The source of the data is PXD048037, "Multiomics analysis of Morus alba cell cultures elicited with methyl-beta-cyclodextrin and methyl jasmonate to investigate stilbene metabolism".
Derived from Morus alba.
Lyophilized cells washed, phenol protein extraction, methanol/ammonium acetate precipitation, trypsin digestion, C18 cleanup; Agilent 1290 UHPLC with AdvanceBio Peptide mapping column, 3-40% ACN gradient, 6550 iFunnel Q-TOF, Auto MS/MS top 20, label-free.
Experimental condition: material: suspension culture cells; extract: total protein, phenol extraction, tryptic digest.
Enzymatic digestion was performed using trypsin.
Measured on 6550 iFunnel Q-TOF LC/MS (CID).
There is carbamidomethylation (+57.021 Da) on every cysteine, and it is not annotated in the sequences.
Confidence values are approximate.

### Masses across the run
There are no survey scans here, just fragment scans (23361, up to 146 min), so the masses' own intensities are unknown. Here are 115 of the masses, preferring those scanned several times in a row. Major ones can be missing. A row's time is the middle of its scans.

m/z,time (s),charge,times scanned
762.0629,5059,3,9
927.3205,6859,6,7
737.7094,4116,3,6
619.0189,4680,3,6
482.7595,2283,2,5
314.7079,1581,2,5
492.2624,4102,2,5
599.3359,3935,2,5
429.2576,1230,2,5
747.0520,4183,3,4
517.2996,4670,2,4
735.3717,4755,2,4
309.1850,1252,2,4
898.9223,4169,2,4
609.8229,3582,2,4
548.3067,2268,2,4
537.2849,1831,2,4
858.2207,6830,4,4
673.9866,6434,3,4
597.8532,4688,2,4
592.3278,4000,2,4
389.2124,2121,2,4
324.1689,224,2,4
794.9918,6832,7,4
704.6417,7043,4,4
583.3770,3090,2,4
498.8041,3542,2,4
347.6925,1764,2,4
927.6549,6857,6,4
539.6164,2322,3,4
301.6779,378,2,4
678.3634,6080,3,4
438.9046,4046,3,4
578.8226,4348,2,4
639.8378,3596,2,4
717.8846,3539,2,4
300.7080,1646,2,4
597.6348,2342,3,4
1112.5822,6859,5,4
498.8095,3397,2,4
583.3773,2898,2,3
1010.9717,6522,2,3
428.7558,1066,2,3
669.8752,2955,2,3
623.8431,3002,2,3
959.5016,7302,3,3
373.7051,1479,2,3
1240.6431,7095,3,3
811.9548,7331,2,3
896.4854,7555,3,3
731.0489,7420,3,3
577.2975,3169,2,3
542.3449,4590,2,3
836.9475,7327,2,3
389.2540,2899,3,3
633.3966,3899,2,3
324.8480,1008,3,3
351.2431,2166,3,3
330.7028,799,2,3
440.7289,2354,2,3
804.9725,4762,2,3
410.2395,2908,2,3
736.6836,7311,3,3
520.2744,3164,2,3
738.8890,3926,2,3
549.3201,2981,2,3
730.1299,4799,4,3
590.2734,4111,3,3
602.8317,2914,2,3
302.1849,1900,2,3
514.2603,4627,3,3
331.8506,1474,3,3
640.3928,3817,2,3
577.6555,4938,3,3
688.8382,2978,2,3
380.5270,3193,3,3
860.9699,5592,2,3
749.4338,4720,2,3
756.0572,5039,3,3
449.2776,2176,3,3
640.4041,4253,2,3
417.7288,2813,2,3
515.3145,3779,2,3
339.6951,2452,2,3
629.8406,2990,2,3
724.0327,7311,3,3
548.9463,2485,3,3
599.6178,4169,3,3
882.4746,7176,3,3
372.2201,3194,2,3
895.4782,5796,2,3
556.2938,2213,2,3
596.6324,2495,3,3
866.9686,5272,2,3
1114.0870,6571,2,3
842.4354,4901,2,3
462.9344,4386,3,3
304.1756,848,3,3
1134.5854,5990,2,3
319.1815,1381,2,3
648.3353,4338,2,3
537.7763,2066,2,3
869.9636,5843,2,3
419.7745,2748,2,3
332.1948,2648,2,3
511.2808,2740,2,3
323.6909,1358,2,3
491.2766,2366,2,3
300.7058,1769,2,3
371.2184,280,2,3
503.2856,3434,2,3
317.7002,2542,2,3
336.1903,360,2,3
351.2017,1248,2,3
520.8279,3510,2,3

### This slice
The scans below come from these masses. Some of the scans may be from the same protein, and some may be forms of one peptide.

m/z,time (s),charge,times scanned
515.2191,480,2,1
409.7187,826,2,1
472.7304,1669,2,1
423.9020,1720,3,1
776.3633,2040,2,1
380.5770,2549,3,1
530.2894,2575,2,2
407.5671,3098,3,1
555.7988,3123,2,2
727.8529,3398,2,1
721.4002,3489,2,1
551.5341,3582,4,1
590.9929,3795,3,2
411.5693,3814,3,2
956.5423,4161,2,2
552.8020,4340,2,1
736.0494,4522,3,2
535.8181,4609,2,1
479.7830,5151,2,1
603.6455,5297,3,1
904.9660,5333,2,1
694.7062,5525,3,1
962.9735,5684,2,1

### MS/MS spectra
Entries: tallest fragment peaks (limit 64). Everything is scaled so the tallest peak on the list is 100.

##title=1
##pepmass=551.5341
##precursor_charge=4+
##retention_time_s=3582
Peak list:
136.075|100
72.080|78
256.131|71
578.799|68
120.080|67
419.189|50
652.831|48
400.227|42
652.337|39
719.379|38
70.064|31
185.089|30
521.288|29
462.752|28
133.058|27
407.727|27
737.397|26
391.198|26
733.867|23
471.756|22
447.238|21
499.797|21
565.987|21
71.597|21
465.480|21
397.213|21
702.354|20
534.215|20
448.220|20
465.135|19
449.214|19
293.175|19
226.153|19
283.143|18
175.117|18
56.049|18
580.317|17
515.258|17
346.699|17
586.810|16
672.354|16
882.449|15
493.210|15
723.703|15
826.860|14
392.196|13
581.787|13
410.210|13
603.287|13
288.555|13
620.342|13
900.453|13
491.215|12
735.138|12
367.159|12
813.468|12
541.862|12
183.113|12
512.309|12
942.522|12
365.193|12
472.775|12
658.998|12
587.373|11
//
Matched peaks: 136.075 [imm Y]; 72.080 [imm V]; 578.799 [y11++]; 120.080 [imm F]; 400.227 [y4]; 652.337 [y12++]; 719.379 [b6-H2O]; 70.064 [imm P]; 521.288 [y10++]; 462.752 [y9-H2O++]; 737.397 [b6]; 733.867 [y13++]; 471.756 [y9++]; 449.214 [b4-H2O]; 293.175 [y6++]; 226.153 [int. KP]; 175.117 [y1]; 515.258 [b8-H2O++]; 882.449 [b7-H2O]; 581.787 [b9++]; 410.210 [int. VYF]; 900.453 [b7]; 491.215 [int. FDVE]; 813.468 [y8]; 658.998 [y17+++]
Interpretation: EVTHK[Carbamyl]VYFDVEIDGKPAGR
Confidence in the match: probable
From: Peptidyl-prolyl cis-trans isomerase (L484_022005, W9RP45, Morus notabilis)

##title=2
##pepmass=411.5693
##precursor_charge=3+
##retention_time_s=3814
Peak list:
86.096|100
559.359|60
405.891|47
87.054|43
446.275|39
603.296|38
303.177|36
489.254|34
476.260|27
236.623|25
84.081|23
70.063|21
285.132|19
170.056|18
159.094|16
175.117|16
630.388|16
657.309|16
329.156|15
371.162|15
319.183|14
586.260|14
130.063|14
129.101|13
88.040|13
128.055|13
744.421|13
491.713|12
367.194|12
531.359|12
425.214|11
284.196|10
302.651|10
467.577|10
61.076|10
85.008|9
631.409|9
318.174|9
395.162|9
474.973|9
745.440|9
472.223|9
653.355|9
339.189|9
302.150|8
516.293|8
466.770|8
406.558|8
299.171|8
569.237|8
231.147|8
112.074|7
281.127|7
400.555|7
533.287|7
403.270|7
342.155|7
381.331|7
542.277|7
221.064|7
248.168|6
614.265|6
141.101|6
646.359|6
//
Matched peaks: 86.096 [imm L/I]; 559.359 [b5]; 405.891 [precursor-NH3+++]; 87.054 [imm N]; 446.275 [b4]; 603.296 [y4]; 303.177 [y2]; 489.254 [y3]; 236.623 [y3-NH3++]; 84.081 [imm K-NH3]; 159.094 [imm W]; 175.117 [y1]; 630.388 [b6]; 657.309 [y5-NH3]; 329.156 [y5-NH3++]; 586.260 [y4-NH3]; 531.359 [a5]; 284.196 [int. GLL]; 472.223 [y3-NH3]; 302.150 [y4++]; 299.171 [int. LAN]
Interpretation: KFGLLANWQR
Confidence in the match: confident
From: Ubiquitin-conjugating enzyme E2 variant 1C (L484_018853, W9S0B5, Morus notabilis)

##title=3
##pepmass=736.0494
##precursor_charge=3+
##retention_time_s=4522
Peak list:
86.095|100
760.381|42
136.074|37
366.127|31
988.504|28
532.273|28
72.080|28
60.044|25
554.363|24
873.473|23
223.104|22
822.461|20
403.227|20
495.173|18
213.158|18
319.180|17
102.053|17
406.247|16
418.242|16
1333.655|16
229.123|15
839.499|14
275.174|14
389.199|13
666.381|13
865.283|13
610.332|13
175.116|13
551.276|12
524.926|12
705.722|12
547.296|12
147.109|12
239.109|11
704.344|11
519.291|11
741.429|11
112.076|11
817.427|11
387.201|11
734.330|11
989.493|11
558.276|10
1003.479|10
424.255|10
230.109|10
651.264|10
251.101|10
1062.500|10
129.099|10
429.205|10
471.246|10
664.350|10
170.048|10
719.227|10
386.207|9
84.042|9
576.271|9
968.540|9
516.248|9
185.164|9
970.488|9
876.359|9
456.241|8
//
Matched peaks: 86.095 [imm L/I]; 760.381 [y6]; 136.074 [imm Y]; 366.127 [int. SYD]; 988.504 [y8]; 532.273 [y4]; 72.080 [imm V]; 60.044 [imm S]; 554.363 [b5]; 873.473 [y7]; 822.461 [b8-NH3]; 403.227 [y3]; 495.173 [int. ESYD]; 213.158 [b2]; 102.053 [imm E]; 1333.655 [b12]; 839.499 [b8]; 275.174 [y2]; 666.381 [b6-NH3]; 519.291 [b10-H2O++]; 424.255 [b4-NH3]; 251.101 [int. SY]; 471.246 [int. IDIE]; 386.207 [y3-NH3]; 576.271 [y9++]; 968.540 [b9]; 185.164 [a2]; 970.488 [y8-H2O]
Interpretation: VLGK[Carbamyl]LEGVESYDIDIEQQK
Confidence in the match: probable
From: Copper transport protein ATOX1 (L484_018316, W9QGD7, Morus notabilis)

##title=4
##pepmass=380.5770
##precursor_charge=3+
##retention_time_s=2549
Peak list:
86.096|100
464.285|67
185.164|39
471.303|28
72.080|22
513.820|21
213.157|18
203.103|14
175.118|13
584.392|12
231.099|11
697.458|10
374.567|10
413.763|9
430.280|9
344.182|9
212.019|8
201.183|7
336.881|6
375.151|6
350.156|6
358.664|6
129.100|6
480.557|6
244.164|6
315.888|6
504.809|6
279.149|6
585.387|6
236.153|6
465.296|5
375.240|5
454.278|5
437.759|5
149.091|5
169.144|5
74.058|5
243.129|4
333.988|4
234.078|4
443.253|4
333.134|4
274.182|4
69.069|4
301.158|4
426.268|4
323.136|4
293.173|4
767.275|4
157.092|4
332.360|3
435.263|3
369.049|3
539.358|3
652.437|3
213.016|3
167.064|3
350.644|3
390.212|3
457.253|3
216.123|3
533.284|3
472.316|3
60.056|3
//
Matched peaks: 86.096 [imm L/I]; 464.285 [y8++]; 185.164 [a2]; 471.303 [y4]; 72.080 [imm V]; 513.820 [y9++]; 213.157 [b2]; 203.103 [int. TE-CO]; 175.118 [y1]; 584.392 [y5]; 231.099 [int. TE]; 697.458 [y6]; 374.567 [precursor-H2O+++]; 413.763 [y7++]; 344.182 [int. TEI]; 504.809 [y9-H2O++]; 236.153 [y4++]; 454.278 [y4-NH3]; 443.253 [b4]
Interpretation: IVTEILPAKR
Confidence in the match: confident
From: peptide-methionine (S)-S-oxide reductase (L484_018939, W9RJD5, Morus notabilis)

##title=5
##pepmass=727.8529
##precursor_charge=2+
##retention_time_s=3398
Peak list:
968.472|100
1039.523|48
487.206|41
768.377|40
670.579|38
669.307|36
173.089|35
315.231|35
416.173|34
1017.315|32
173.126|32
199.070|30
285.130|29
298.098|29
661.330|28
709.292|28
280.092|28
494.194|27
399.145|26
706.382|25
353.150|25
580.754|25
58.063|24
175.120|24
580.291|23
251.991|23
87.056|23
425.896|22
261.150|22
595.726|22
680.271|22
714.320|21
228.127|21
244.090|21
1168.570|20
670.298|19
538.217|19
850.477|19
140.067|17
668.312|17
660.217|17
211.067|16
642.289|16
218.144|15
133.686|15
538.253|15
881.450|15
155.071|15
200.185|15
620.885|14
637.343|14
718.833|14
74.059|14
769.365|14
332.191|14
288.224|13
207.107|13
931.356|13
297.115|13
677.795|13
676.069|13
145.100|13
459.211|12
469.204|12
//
Matched peaks: 968.472 [y8]; 1039.523 [y9]; 487.206 [b5]; 768.377 [y6]; 669.307 [y5]; 173.089 [b2]; 416.173 [b4]; 399.145 [b4-NH3]; 175.120 [y1]; 87.056 [imm N]; 1168.570 [y10]; 670.298 [b7-NH3]; 668.312 [y12-H2O++]; 538.253 [y4]; 881.450 [y7]; 718.833 [precursor-H2O++]; 74.059 [a1]; 769.365 [b8-NH3]; 145.100 [a2]; 469.204 [b5-H2O]
Interpretation: TANEASIVMEAYR
Confidence in the match: confident
From: DUF3700 domain-containing protein (L484_013333, W9S8D5, Morus notabilis)

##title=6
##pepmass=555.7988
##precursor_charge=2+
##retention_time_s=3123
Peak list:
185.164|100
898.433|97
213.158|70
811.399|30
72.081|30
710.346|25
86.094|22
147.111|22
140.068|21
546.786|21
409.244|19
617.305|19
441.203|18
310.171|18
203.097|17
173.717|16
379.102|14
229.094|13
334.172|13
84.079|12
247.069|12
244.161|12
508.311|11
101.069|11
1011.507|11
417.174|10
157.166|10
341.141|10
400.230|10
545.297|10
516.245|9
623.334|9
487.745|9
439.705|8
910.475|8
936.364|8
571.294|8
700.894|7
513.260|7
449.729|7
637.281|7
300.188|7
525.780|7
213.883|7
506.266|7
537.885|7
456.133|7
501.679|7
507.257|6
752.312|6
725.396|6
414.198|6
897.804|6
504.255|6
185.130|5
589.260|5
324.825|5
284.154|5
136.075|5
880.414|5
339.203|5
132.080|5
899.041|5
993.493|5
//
Matched peaks: 185.164 [a2]; 898.433 [y8]; 213.158 [b2]; 811.399 [y7]; 72.081 [imm V]; 86.094 [imm L/I]; 147.111 [y1]; 546.786 [precursor-H2O++]; 409.244 [y3]; 441.203 [y8-NH3++]; 310.171 [y2]; 84.079 [imm K-NH3]; 508.311 [y4]; 1011.507 [y9]; 623.334 [y5]; 449.729 [y8++]; 300.188 [b3]; 506.266 [y9++]; 136.075 [imm Y]; 880.414 [y8-H2O]; 339.203 [b4-H2O]; 993.493 [y9-H2O]
Interpretation: VLSGMDVVYK
Confidence in the match: confident
From: Peptidyl-prolyl cis-trans isomerase (L484_022005, W9RP45, Morus notabilis)

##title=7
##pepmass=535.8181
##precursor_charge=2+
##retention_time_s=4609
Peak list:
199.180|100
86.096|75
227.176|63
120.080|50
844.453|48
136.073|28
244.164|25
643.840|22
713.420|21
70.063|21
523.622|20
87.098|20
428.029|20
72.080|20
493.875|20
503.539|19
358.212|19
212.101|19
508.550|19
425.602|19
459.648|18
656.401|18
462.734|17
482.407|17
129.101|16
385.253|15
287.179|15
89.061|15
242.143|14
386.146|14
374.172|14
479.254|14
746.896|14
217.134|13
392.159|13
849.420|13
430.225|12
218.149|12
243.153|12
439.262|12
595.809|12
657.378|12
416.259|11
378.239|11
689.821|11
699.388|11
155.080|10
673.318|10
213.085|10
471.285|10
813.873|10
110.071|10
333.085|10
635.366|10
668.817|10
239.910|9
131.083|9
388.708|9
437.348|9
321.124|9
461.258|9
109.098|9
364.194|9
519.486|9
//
Matched peaks: 199.180 [a2]; 86.096 [imm L/I]; 227.176 [b2]; 844.453 [y7]; 244.164 [y2]; 713.420 [b6]; 70.063 [imm P]; 358.212 [b3]; 129.101 [y1-H2O]; 374.172 [int. LME]; 471.285 [y4]
Interpretation: LLMELLNPK
Confidence in the match: confident
From: GYF domain-containing protein (L484_017478, W9R7U9, Morus notabilis)

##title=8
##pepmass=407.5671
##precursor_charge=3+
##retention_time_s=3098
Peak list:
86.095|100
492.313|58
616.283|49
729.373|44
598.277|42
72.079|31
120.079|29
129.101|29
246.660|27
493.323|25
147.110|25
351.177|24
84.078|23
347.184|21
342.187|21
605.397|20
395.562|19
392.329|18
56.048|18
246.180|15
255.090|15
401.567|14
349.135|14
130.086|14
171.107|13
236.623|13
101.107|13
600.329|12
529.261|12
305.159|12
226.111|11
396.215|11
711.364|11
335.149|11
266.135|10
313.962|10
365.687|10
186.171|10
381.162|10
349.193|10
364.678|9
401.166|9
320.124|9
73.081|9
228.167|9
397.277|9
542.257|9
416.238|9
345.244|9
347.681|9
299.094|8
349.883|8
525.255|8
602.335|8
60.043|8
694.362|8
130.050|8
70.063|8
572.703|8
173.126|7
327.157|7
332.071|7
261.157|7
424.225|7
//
Matched peaks: 86.095 [imm L/I]; 492.313 [y4]; 616.283 [b6]; 729.373 [b7]; 598.277 [b6-H2O]; 72.079 [imm V]; 120.079 [imm F]; 129.101 [y1-H2O]; 246.660 [y4++]; 147.110 [y1]; 605.397 [y5]; 246.180 [y2]; 401.567 [precursor-H2O+++]; 130.086 [y1-NH3]; 236.623 [b4++]; 101.107 [a1]; 529.261 [b5]; 711.364 [b7-H2O]; 401.166 [int. DVEG]; 228.167 [y2-H2O]; 345.244 [y3]; 60.043 [imm S]; 173.126 [y3++]; 261.157 [int. LF]
Interpretation: KDVEGSLFVVK
Confidence in the match: confident
From: mRNA-decapping enzyme-like protein (L484_019175, W9R4Y7, Morus notabilis)

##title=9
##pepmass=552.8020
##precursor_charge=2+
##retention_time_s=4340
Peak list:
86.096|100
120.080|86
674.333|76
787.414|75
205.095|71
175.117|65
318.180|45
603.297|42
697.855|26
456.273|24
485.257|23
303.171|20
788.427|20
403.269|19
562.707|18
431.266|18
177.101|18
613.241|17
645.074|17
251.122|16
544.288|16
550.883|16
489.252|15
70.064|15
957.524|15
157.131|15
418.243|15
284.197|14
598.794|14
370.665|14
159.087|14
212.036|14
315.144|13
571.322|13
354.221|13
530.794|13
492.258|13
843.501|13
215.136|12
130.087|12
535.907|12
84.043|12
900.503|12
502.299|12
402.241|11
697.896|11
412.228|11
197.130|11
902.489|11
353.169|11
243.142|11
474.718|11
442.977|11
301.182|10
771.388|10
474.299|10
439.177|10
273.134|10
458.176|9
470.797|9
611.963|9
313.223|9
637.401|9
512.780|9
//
Compared with scan 2, this peptide measures about 128.10 Da lighter. The peaks in common include that scan's y1, y2, y3 and y4. Moved by the same mass: scan 2's b4 to 318.180 (b3 here), b5 to 431.266 (b4 here), b6 to 502.299 (b5 here).
Matched peaks: 86.096 [imm L/I]; 120.080 [imm F]; 674.333 [y5]; 787.414 [y6]; 205.095 [b2]; 175.117 [y1]; 318.180 [b3]; 603.297 [y4]; 303.171 [y2]; 403.269 [a4]; 431.266 [b4]; 177.101 [a2]; 544.288 [precursor-NH3++]; 489.252 [y3]; 957.524 [y8]; 284.197 [int. GLL]; 315.144 [int. WQ]; 84.043 [imm Q-NH3]; 900.503 [y7]; 502.299 [b5]
Interpretation: FGLLANWQR
Confidence in the match: confident
From: Ubiquitin-conjugating enzyme E2 variant 1C (L484_018853, W9S0B5, Morus notabilis)

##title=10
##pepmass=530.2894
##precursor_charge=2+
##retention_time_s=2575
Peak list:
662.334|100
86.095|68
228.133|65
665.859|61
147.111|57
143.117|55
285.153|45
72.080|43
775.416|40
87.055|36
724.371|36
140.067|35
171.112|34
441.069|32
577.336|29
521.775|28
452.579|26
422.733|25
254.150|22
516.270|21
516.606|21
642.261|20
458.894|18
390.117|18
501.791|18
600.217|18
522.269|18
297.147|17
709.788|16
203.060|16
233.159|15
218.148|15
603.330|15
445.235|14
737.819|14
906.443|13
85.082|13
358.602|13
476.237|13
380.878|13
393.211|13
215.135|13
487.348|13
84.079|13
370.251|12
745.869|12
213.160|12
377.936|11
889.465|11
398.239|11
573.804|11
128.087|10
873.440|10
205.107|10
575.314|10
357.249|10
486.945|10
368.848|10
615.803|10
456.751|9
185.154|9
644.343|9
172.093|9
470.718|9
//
Matched peaks: 662.334 [y6]; 86.095 [imm L/I]; 147.111 [y1]; 143.117 [a2]; 285.153 [b3]; 72.080 [imm V]; 775.416 [y7]; 87.055 [imm N]; 171.112 [b2]; 521.775 [precursor-NH3++]; 218.148 [y2]; 445.235 [y8++]; 476.237 [y4]; 84.079 [imm K-NH3]; 889.465 [y8]; 398.239 [b4]; 575.314 [y5]
Interpretation: GLNISVEEAK
Confidence in the match: confident
From: MORF/ORRM1/DAG-like MORF domain-containing protein (L484_003751, W9ST80, Morus notabilis)

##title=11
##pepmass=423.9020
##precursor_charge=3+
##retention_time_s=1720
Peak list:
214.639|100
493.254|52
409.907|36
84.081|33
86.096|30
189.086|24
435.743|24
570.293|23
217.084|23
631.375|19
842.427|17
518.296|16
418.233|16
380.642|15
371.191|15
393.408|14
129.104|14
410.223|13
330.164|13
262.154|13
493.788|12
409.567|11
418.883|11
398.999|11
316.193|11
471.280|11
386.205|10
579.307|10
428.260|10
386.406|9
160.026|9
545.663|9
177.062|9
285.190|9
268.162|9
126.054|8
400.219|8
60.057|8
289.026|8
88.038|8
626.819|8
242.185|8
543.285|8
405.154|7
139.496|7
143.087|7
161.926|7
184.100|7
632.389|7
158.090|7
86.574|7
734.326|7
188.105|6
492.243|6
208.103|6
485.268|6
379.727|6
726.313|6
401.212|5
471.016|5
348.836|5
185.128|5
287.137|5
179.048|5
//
Matched peaks: none
Interpretation: no confident match

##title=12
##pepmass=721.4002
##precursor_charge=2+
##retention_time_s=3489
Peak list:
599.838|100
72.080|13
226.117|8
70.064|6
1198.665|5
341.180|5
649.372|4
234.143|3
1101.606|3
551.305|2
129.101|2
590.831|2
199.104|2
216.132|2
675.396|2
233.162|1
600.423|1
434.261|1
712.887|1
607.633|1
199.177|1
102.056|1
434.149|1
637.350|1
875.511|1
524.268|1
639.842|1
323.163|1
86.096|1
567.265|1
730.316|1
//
Matched peaks: 599.838 [y11++]; 72.080 [imm V]; 226.117 [b3-H2O]; 70.064 [imm P]; 1198.665 [y11]; 341.180 [b4]; 649.372 [y12++]; 234.143 [y2]; 1101.606 [y10]; 551.305 [y10++]; 129.101 [y1-H2O]; 590.831 [y11-H2O++]; 216.132 [a3]; 675.396 [y6]; 434.261 [y4]; 712.887 [precursor-NH3++]; 102.056 [imm E]; 637.350 [int. PPETVL]; 875.511 [y8]; 524.268 [int. PPETV]; 323.163 [b4-H2O]; 86.096 [imm L/I]; 567.265 [b6]
Interpretation: GSVPPETVLQTVSK
Confidence in the match: confident
From: Copper transport protein ATOX1 (L484_018316, W9QGD7, Morus notabilis)

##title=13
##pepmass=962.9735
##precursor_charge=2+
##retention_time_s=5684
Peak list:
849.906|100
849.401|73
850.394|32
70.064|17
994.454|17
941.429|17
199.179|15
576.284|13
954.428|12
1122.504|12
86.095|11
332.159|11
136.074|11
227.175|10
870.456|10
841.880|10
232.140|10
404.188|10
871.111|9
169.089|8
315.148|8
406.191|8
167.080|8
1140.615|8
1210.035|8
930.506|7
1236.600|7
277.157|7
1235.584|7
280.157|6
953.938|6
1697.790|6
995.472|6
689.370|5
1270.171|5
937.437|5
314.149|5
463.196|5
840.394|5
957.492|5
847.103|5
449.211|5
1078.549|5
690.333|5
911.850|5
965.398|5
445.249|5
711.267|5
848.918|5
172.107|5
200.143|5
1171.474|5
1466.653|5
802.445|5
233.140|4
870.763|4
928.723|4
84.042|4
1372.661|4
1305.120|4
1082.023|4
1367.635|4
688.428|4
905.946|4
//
Matched peaks: 849.906 [y16++ 13C]; 849.401 [y16++]; 70.064 [imm P]; 994.454 [y10]; 199.179 [a2]; 576.284 [int. PSFML]; 1122.504 [y11]; 86.095 [imm L/I]; 332.159 [int. PSF]; 227.175 [b2]; 232.140 [y2]; 404.188 [y4]; 930.506 [b8]; 1235.584 [y12]; 1697.790 [y16]; 689.370 [b6]; 937.437 [y9]; 314.149 [int. PSF-H2O]; 463.196 [int. PSFM]; 840.394 [y16-H2O++]; 802.445 [b7]; 905.946 [y17++]
Interpretation: IIPSFMLQGGDFTLGDGR at M+1
Confidence in the match: likely
From: Peptidyl-prolyl cis-trans isomerase (L484_022005, W9RP45, Morus notabilis), if the peptide is right

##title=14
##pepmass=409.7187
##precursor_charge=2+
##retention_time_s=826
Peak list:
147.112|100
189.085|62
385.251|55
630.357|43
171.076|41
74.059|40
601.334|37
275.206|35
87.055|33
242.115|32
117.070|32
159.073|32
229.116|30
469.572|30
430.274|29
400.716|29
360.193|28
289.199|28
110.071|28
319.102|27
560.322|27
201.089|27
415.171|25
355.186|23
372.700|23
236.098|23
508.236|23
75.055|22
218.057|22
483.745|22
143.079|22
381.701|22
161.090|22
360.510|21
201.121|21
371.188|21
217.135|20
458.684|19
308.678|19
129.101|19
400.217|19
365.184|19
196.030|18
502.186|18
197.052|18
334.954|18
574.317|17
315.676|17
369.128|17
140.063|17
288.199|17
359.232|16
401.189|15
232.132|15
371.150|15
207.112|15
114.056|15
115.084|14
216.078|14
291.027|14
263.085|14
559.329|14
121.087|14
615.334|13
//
Matched peaks: 189.085 [b2]; 630.357 [y6]; 171.076 [b2-H2O]; 74.059 [imm T]; 242.115 [b3-H2O]; 430.274 [y4]; 400.716 [precursor-H2O++]; 161.090 [a2]; 315.676 [y6++]; 288.199 [y2]; 359.232 [y3]; 232.132 [a3]; 371.150 [b4-H2O]; 559.329 [y5]
Interpretation: STAEAALR
Confidence in the match: probable
From: Macro domain-containing protein (L484_003426, W9S9J7, Morus notabilis)

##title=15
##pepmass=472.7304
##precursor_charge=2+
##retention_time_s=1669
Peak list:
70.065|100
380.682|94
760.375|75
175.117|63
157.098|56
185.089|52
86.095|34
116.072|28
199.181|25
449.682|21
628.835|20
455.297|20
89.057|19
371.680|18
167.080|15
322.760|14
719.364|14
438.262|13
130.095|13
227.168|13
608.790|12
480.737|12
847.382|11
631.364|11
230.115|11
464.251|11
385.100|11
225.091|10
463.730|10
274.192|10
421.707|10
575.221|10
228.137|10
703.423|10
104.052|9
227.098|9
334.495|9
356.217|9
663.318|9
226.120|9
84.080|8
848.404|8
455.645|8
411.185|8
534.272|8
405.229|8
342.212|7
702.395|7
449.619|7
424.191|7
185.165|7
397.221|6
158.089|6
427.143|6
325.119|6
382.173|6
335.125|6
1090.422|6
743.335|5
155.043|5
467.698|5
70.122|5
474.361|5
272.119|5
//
Matched peaks: 70.065 [imm P]; 380.682 [y6++]; 760.375 [y6]; 175.117 [y1]; 157.098 [a2]; 185.089 [b2]; 371.680 [y6-H2O++]; 167.080 [b2-H2O]; 847.382 [y7]; 463.730 [precursor-H2O++]; 274.192 [y2]; 104.052 [imm M]; 663.318 [y5]; 411.185 [b4]; 534.272 [y4]; 405.229 [y3]; 743.335 [y6-NH3]
Interpretation: PSPEEMVR
Confidence in the match: confident
From: MORF/ORRM1/DAG-like MORF domain-containing protein (L484_003751, W9ST80, Morus notabilis)

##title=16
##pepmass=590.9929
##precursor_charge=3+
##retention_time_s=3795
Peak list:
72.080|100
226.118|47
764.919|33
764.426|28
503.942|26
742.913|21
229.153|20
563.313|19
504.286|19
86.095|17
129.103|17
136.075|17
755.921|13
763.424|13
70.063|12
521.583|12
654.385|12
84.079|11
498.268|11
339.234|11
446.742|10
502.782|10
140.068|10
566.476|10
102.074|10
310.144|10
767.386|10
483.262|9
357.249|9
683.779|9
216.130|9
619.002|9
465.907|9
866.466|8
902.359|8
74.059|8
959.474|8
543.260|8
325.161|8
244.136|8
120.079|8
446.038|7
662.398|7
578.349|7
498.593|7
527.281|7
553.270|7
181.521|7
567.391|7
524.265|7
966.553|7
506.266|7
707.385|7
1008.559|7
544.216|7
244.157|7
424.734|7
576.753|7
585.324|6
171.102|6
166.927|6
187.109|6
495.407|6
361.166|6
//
Matched peaks: 72.080 [imm V]; 226.118 [b3-H2O]; 764.426 [y14++]; 563.313 [y5]; 86.095 [imm L/I]; 755.921 [y14-NH3++]; 763.424 [y7]; 70.063 [imm P]; 84.079 [imm K-NH3]; 502.782 [y9++]; 767.386 [b8]; 216.130 [a3]; 74.059 [imm T]; 524.265 [int. PPETV]; 707.385 [y13-NH3++]; 585.324 [precursor-NH3+++]
Interpretation: GSVPPETVLQTVSKTGK[Carbamyl]
Confidence in the match: unlikely
Could also be: GSVPPETVLQTVSK[Carbamyl]TGK [unlikely]
Too few site-determining ions to place the modification firmly.
From: Copper transport protein ATOX1 (L484_018316, W9QGD7, Morus notabilis), if the peptide is right

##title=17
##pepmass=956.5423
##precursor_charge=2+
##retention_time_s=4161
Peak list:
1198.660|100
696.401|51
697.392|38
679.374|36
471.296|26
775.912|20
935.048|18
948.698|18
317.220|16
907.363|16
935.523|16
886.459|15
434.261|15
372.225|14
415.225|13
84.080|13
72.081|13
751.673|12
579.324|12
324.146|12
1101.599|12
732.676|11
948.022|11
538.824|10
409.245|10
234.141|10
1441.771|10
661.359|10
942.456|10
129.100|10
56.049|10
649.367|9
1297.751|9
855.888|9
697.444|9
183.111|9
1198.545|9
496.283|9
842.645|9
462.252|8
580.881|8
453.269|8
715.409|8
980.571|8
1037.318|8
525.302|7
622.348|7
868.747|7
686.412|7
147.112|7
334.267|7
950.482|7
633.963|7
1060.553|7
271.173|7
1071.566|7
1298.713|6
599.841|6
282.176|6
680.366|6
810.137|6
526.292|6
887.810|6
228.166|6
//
Matched peaks: 1198.660 [y11]; 696.401 [b7-H2O]; 697.392 [b7-NH3]; 471.296 [b4]; 434.261 [y4]; 372.225 [int. TVK[Carbamyl]]; 415.225 [int. VK[Carbamyl]GS]; 84.080 [imm K-NH3]; 72.081 [imm V]; 1101.599 [y10]; 948.022 [precursor-NH3++]; 234.141 [y2]; 1441.771 [y14]; 129.100 [y1-H2O]; 649.367 [y12++]; 1297.751 [y12]; 183.111 [b2-H2O]; 147.112 [y1]; 271.173 [int. VK[Carbamyl]]; 599.841 [y11++]; 282.176 [b3-H2O]
Interpretation: VTVK[Carbamyl]GSVPPETVLQTVSK
Confidence in the match: possible
From: Copper transport protein ATOX1 (L484_018316, W9QGD7, Morus notabilis), if the peptide is right

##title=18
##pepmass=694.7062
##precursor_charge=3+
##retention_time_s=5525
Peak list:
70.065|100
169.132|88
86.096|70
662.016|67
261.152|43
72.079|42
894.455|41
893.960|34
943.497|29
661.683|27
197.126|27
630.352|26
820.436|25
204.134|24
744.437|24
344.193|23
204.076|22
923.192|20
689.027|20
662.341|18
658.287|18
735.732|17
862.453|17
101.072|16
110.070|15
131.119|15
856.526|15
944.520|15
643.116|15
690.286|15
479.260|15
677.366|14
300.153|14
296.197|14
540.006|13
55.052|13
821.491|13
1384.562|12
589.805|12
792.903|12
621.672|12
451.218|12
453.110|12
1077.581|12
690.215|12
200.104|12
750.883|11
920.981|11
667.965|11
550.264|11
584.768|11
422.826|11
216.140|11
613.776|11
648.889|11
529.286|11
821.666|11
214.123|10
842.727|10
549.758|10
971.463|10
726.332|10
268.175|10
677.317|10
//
Matched peaks: 70.065 [imm P]; 169.132 [a2]; 86.096 [imm L/I]; 261.152 [y3]; 72.079 [imm V]; 894.455 [y17++ 13C]; 893.960 [y17++]; 943.497 [y18++]; 661.683 [y19+++]; 197.126 [b2]; 630.352 [y7]; 820.436 [y16++]; 204.134 [y2]; 689.027 [precursor-NH3+++]; 101.072 [imm Q]; 110.070 [imm H]; 856.526 [y9]; 296.197 [b3]; 200.104 [int. QA]; 550.264 [b10++ 13C]; 549.758 [b10++]
Interpretation: VPVFGICMGHQLLGQALGGK
Confidence in the match: probable
From: Carbamoyl phosphate synthase small chain, chloroplastic (L484_018379, W9QRH7, Morus notabilis)

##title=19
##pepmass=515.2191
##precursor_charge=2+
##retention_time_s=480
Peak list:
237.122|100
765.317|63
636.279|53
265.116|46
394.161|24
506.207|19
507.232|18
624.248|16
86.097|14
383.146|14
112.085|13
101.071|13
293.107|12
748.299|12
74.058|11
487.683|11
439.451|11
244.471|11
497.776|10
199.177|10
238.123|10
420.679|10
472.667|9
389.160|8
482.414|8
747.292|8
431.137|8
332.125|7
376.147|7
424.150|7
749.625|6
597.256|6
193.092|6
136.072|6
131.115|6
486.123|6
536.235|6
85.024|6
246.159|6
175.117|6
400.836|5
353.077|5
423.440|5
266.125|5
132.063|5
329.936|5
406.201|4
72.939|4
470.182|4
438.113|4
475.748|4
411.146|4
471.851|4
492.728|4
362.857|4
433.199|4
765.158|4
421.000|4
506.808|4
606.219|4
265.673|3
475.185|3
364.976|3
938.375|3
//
Matched peaks: 237.122 [a2]; 765.317 [y6]; 636.279 [y5]; 265.116 [b2]; 394.161 [b3]; 506.207 [precursor-H2O++]; 507.232 [y4]; 624.248 [b5]; 112.085 [imm R-NH3]; 748.299 [y6-NH3]; 74.058 [imm T]; 389.160 [y3-NH3]; 376.147 [b3-H2O]; 246.159 [y2]; 175.117 [y1]
Interpretation: TYEETCAR
Confidence in the match: confident
From: MORF/ORRM1/DAG-like MORF domain-containing protein (L484_003751, W9ST80, Morus notabilis)

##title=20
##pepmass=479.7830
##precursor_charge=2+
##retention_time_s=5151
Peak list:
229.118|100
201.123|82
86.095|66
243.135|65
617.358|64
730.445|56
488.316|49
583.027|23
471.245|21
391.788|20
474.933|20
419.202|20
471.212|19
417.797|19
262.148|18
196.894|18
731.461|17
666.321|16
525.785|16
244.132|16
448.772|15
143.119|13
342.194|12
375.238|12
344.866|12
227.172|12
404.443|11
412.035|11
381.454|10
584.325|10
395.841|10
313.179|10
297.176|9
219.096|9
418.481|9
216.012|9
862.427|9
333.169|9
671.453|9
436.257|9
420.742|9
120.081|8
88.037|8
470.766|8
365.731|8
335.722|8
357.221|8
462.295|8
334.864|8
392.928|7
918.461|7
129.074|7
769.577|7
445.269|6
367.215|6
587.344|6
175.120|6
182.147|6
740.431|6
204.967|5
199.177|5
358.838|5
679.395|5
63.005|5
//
Matched peaks: 229.118 [b2]; 201.123 [a2]; 86.095 [imm L/I]; 243.135 [int. LE]; 617.358 [y5]; 730.445 [y6]; 488.316 [y4]; 471.245 [b4]; 262.148 [y2]; 375.238 [y3]; 584.325 [b5]; 365.731 [y6++]; 357.221 [y3-H2O]; 175.120 [y1]; 679.395 [b6-H2O]
Interpretation: DLLELLSR
Confidence in the match: confident
From: GYF domain-containing protein (L484_017478, W9R7U9, Morus notabilis)

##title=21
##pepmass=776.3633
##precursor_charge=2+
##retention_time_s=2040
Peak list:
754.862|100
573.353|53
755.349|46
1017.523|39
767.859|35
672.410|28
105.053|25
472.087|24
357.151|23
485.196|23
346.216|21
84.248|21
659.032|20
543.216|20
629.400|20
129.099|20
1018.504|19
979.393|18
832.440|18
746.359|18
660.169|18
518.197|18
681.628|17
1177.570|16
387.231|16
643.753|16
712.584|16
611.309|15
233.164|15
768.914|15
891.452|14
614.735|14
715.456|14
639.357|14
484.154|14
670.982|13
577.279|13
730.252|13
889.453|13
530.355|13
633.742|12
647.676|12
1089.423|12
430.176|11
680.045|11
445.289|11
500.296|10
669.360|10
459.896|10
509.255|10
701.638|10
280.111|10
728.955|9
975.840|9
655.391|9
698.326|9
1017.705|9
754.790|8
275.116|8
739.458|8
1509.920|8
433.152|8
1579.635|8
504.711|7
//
Matched peaks: 573.353 [y5]; 1017.523 [y9]; 767.859 [precursor-NH3++]; 672.410 [y6]; 346.216 [y2]; 979.393 [b9]; 832.440 [y7]; 1177.570 [y10]; 889.453 [y8]; 1089.423 [b11-H2O]; 445.289 [y3]; 655.391 [y6-NH3]; 698.326 [y12++]; 433.152 [int. SCQG]
Interpretation: VGMSCQGCVGAVK[Carbamyl]R
Confidence in the match: probable
From: Copper transport protein ATOX1 (L484_018316, W9QGD7, Morus notabilis)

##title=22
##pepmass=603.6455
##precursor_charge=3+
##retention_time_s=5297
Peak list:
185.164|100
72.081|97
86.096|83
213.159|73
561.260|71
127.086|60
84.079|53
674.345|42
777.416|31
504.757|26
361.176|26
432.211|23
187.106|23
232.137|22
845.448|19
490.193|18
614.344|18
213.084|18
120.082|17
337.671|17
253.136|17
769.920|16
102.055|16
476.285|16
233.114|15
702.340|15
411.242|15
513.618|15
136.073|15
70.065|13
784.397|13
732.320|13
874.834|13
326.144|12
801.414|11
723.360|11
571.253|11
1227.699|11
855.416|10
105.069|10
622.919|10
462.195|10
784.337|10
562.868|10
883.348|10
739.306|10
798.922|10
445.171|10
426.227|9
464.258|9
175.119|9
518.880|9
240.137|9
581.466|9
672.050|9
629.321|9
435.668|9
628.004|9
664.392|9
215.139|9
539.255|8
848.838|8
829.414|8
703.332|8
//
Relative to scan 6, this peptide measures about 698.33 Da heavier. The peaks in common include scan 6's b2. Shifted by that mass, divided by the ion's charge: scan 6's y1 to 845.448 (y7 here), y9++ to 855.416 (y15++ here).
Matched peaks: 185.164 [a2]; 72.081 [imm V]; 86.096 [imm L/I]; 213.159 [b2]; 561.260 [y5]; 674.345 [y6]; 504.757 [y8++]; 361.176 [y3]; 232.137 [y2]; 845.448 [y7]; 337.671 [y6++]; 102.055 [imm E]; 702.340 [b7]; 136.073 [imm Y]; 801.414 [b8]; 855.416 [y15++]; 175.119 [y1]
Interpretation: VLSGMDVVYK[Carbamyl]IEAEGR
Confidence in the match: probable
From: Peptidyl-prolyl cis-trans isomerase (L484_022005, W9RP45, Morus notabilis)

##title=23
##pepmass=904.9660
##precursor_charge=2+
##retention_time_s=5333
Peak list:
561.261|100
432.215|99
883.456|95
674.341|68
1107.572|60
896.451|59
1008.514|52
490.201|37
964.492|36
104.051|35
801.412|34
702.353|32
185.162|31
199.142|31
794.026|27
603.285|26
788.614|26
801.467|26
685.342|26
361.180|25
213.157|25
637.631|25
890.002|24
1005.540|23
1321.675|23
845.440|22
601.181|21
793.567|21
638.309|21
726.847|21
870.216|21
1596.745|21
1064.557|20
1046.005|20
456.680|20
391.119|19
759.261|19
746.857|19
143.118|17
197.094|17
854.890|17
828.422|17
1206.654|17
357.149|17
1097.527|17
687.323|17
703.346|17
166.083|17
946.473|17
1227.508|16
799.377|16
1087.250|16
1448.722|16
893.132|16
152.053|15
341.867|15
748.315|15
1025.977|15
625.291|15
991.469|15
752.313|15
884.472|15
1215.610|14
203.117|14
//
The same neutral mass as scan 22, at another charge. The peaks in common include that scan's b2, b7, b8, y3, y5, y6 and y7.
Matched peaks: 561.261 [y5]; 432.215 [y4]; 674.341 [y6]; 1107.572 [y9]; 896.451 [precursor-NH3++]; 1008.514 [y8]; 964.492 [b9]; 104.051 [imm M]; 801.412 [b8]; 702.353 [b7]; 185.162 [a2]; 199.142 [int. VV]; 603.285 [b6]; 361.180 [y3]; 213.157 [b2]; 1321.675 [y11]; 845.440 [y7]; 726.847 [y12++]; 1596.745 [y14]; 746.857 [y13-NH3++]; 828.422 [y7-NH3]; 1206.654 [y10]; 946.473 [b9-H2O]; 1448.722 [b13]; 991.469 [y8-NH3]
Interpretation: VLSGMDVVYK[Carbamyl]IEAEGR
Confidence in the match: probable
From: Peptidyl-prolyl cis-trans isomerase (L484_022005, W9RP45, Morus notabilis)

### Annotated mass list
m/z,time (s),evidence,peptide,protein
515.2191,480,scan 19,TYEETCAR,MORF/ORRM1/DAG-like MORF domain-containing protein (W9ST80)
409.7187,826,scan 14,STAEAALR,Macro domain-containing protein (W9S9J7)
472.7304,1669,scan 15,PSPEEMVR,MORF/ORRM1/DAG-like MORF domain-containing protein (W9ST80)
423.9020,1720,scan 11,unknown,-
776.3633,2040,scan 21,VGMSCQGCVGAVK[Carbamyl]R,Copper transport protein ATOX1 (W9QGD7)
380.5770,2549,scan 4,IVTEILPAKR,peptide-methionine (S)-S-oxide reductase (W9RJD5)
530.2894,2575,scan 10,GLNISVEEAK,MORF/ORRM1/DAG-like MORF domain-containing protein (W9ST80)
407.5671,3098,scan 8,KDVEGSLFVVK,mRNA-decapping enzyme-like protein (W9R4Y7)
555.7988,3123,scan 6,VLSGMDVVYK,Peptidyl-prolyl cis-trans isomerase (W9RP45)
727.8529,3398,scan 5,TANEASIVMEAYR,DUF3700 domain-containing protein (W9S8D5)
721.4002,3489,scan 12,GSVPPETVLQTVSK,Copper transport protein ATOX1 (W9QGD7)
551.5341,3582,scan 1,EVTHK[Carbamyl]VYFDVEIDGKPAGR,Peptidyl-prolyl cis-trans isomerase (W9RP45)
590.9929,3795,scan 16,GSVPPETVLQTVSKTGK[Carbamyl] (only a guess),"Copper transport protein ATOX1 (W9QGD7), if the peptide is right"
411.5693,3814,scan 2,KFGLLANWQR,Ubiquitin-conjugating enzyme E2 variant 1C (W9S0B5)
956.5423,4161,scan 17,VTVK[Carbamyl]GSVPPETVLQTVSK (only a guess),"Copper transport protein ATOX1 (W9QGD7), if the peptide is right"
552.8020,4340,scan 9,FGLLANWQR,Ubiquitin-conjugating enzyme E2 variant 1C (W9S0B5)
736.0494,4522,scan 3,VLGK[Carbamyl]LEGVESYDIDIEQQK,Copper transport protein ATOX1 (W9QGD7)
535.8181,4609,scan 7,LLMELLNPK,GYF domain-containing protein (W9R7U9)
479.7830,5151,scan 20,DLLELLSR,GYF domain-containing protein (W9R7U9)
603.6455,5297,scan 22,VLSGMDVVYK[Carbamyl]IEAEGR,Peptidyl-prolyl cis-trans isomerase (W9RP45)
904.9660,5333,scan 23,VLSGMDVVYK[Carbamyl]IEAEGR,Peptidyl-prolyl cis-trans isomerase (W9RP45)
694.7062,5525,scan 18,VPVFGICMGHQLLGQALGGK,"Carbamoyl phosphate synthase small chain, chloroplastic (W9QRH7)"
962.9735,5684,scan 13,IIPSFMLQGGDFTLGDGR at M+1 (uncertain),"Peptidyl-prolyl cis-trans isomerase (W9RP45), if the peptide is right"

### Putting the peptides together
- Scans 1, 6, 22 and 23: 3 peptides of Peptidyl-prolyl cis-trans isomerase (L484_022005, W9RP45, Morus notabilis). These scans cover residues 32-50 and 170-185 of its 204 residues. Scan 13 may belong here too.
- Scans 2 and 9: 2 peptides of Ubiquitin-conjugating enzyme E2 variant 1C (L484_018853, W9S0B5, Morus notabilis). These scans cover residues 132-141 of its 216 residues.
- Scans 3, 12 and 21: 3 peptides of Copper transport protein ATOX1 (L484_018316, W9QGD7, Morus notabilis). These scans cover residues 9-41 and 46-59 of its 106 residues. Scans 16 and 17 may belong here too.
- Scans 7 and 20: 2 peptides of GYF domain-containing protein (L484_017478, W9R7U9, Morus notabilis). These scans cover residues 1001-1008 and 1245-1253 of its 1529 residues.
- Scans 10, 15 and 19: 3 peptides of MORF/ORRM1/DAG-like MORF domain-containing protein (L484_003751, W9ST80, Morus notabilis). These scans cover residues 112-137 of its 461 residues.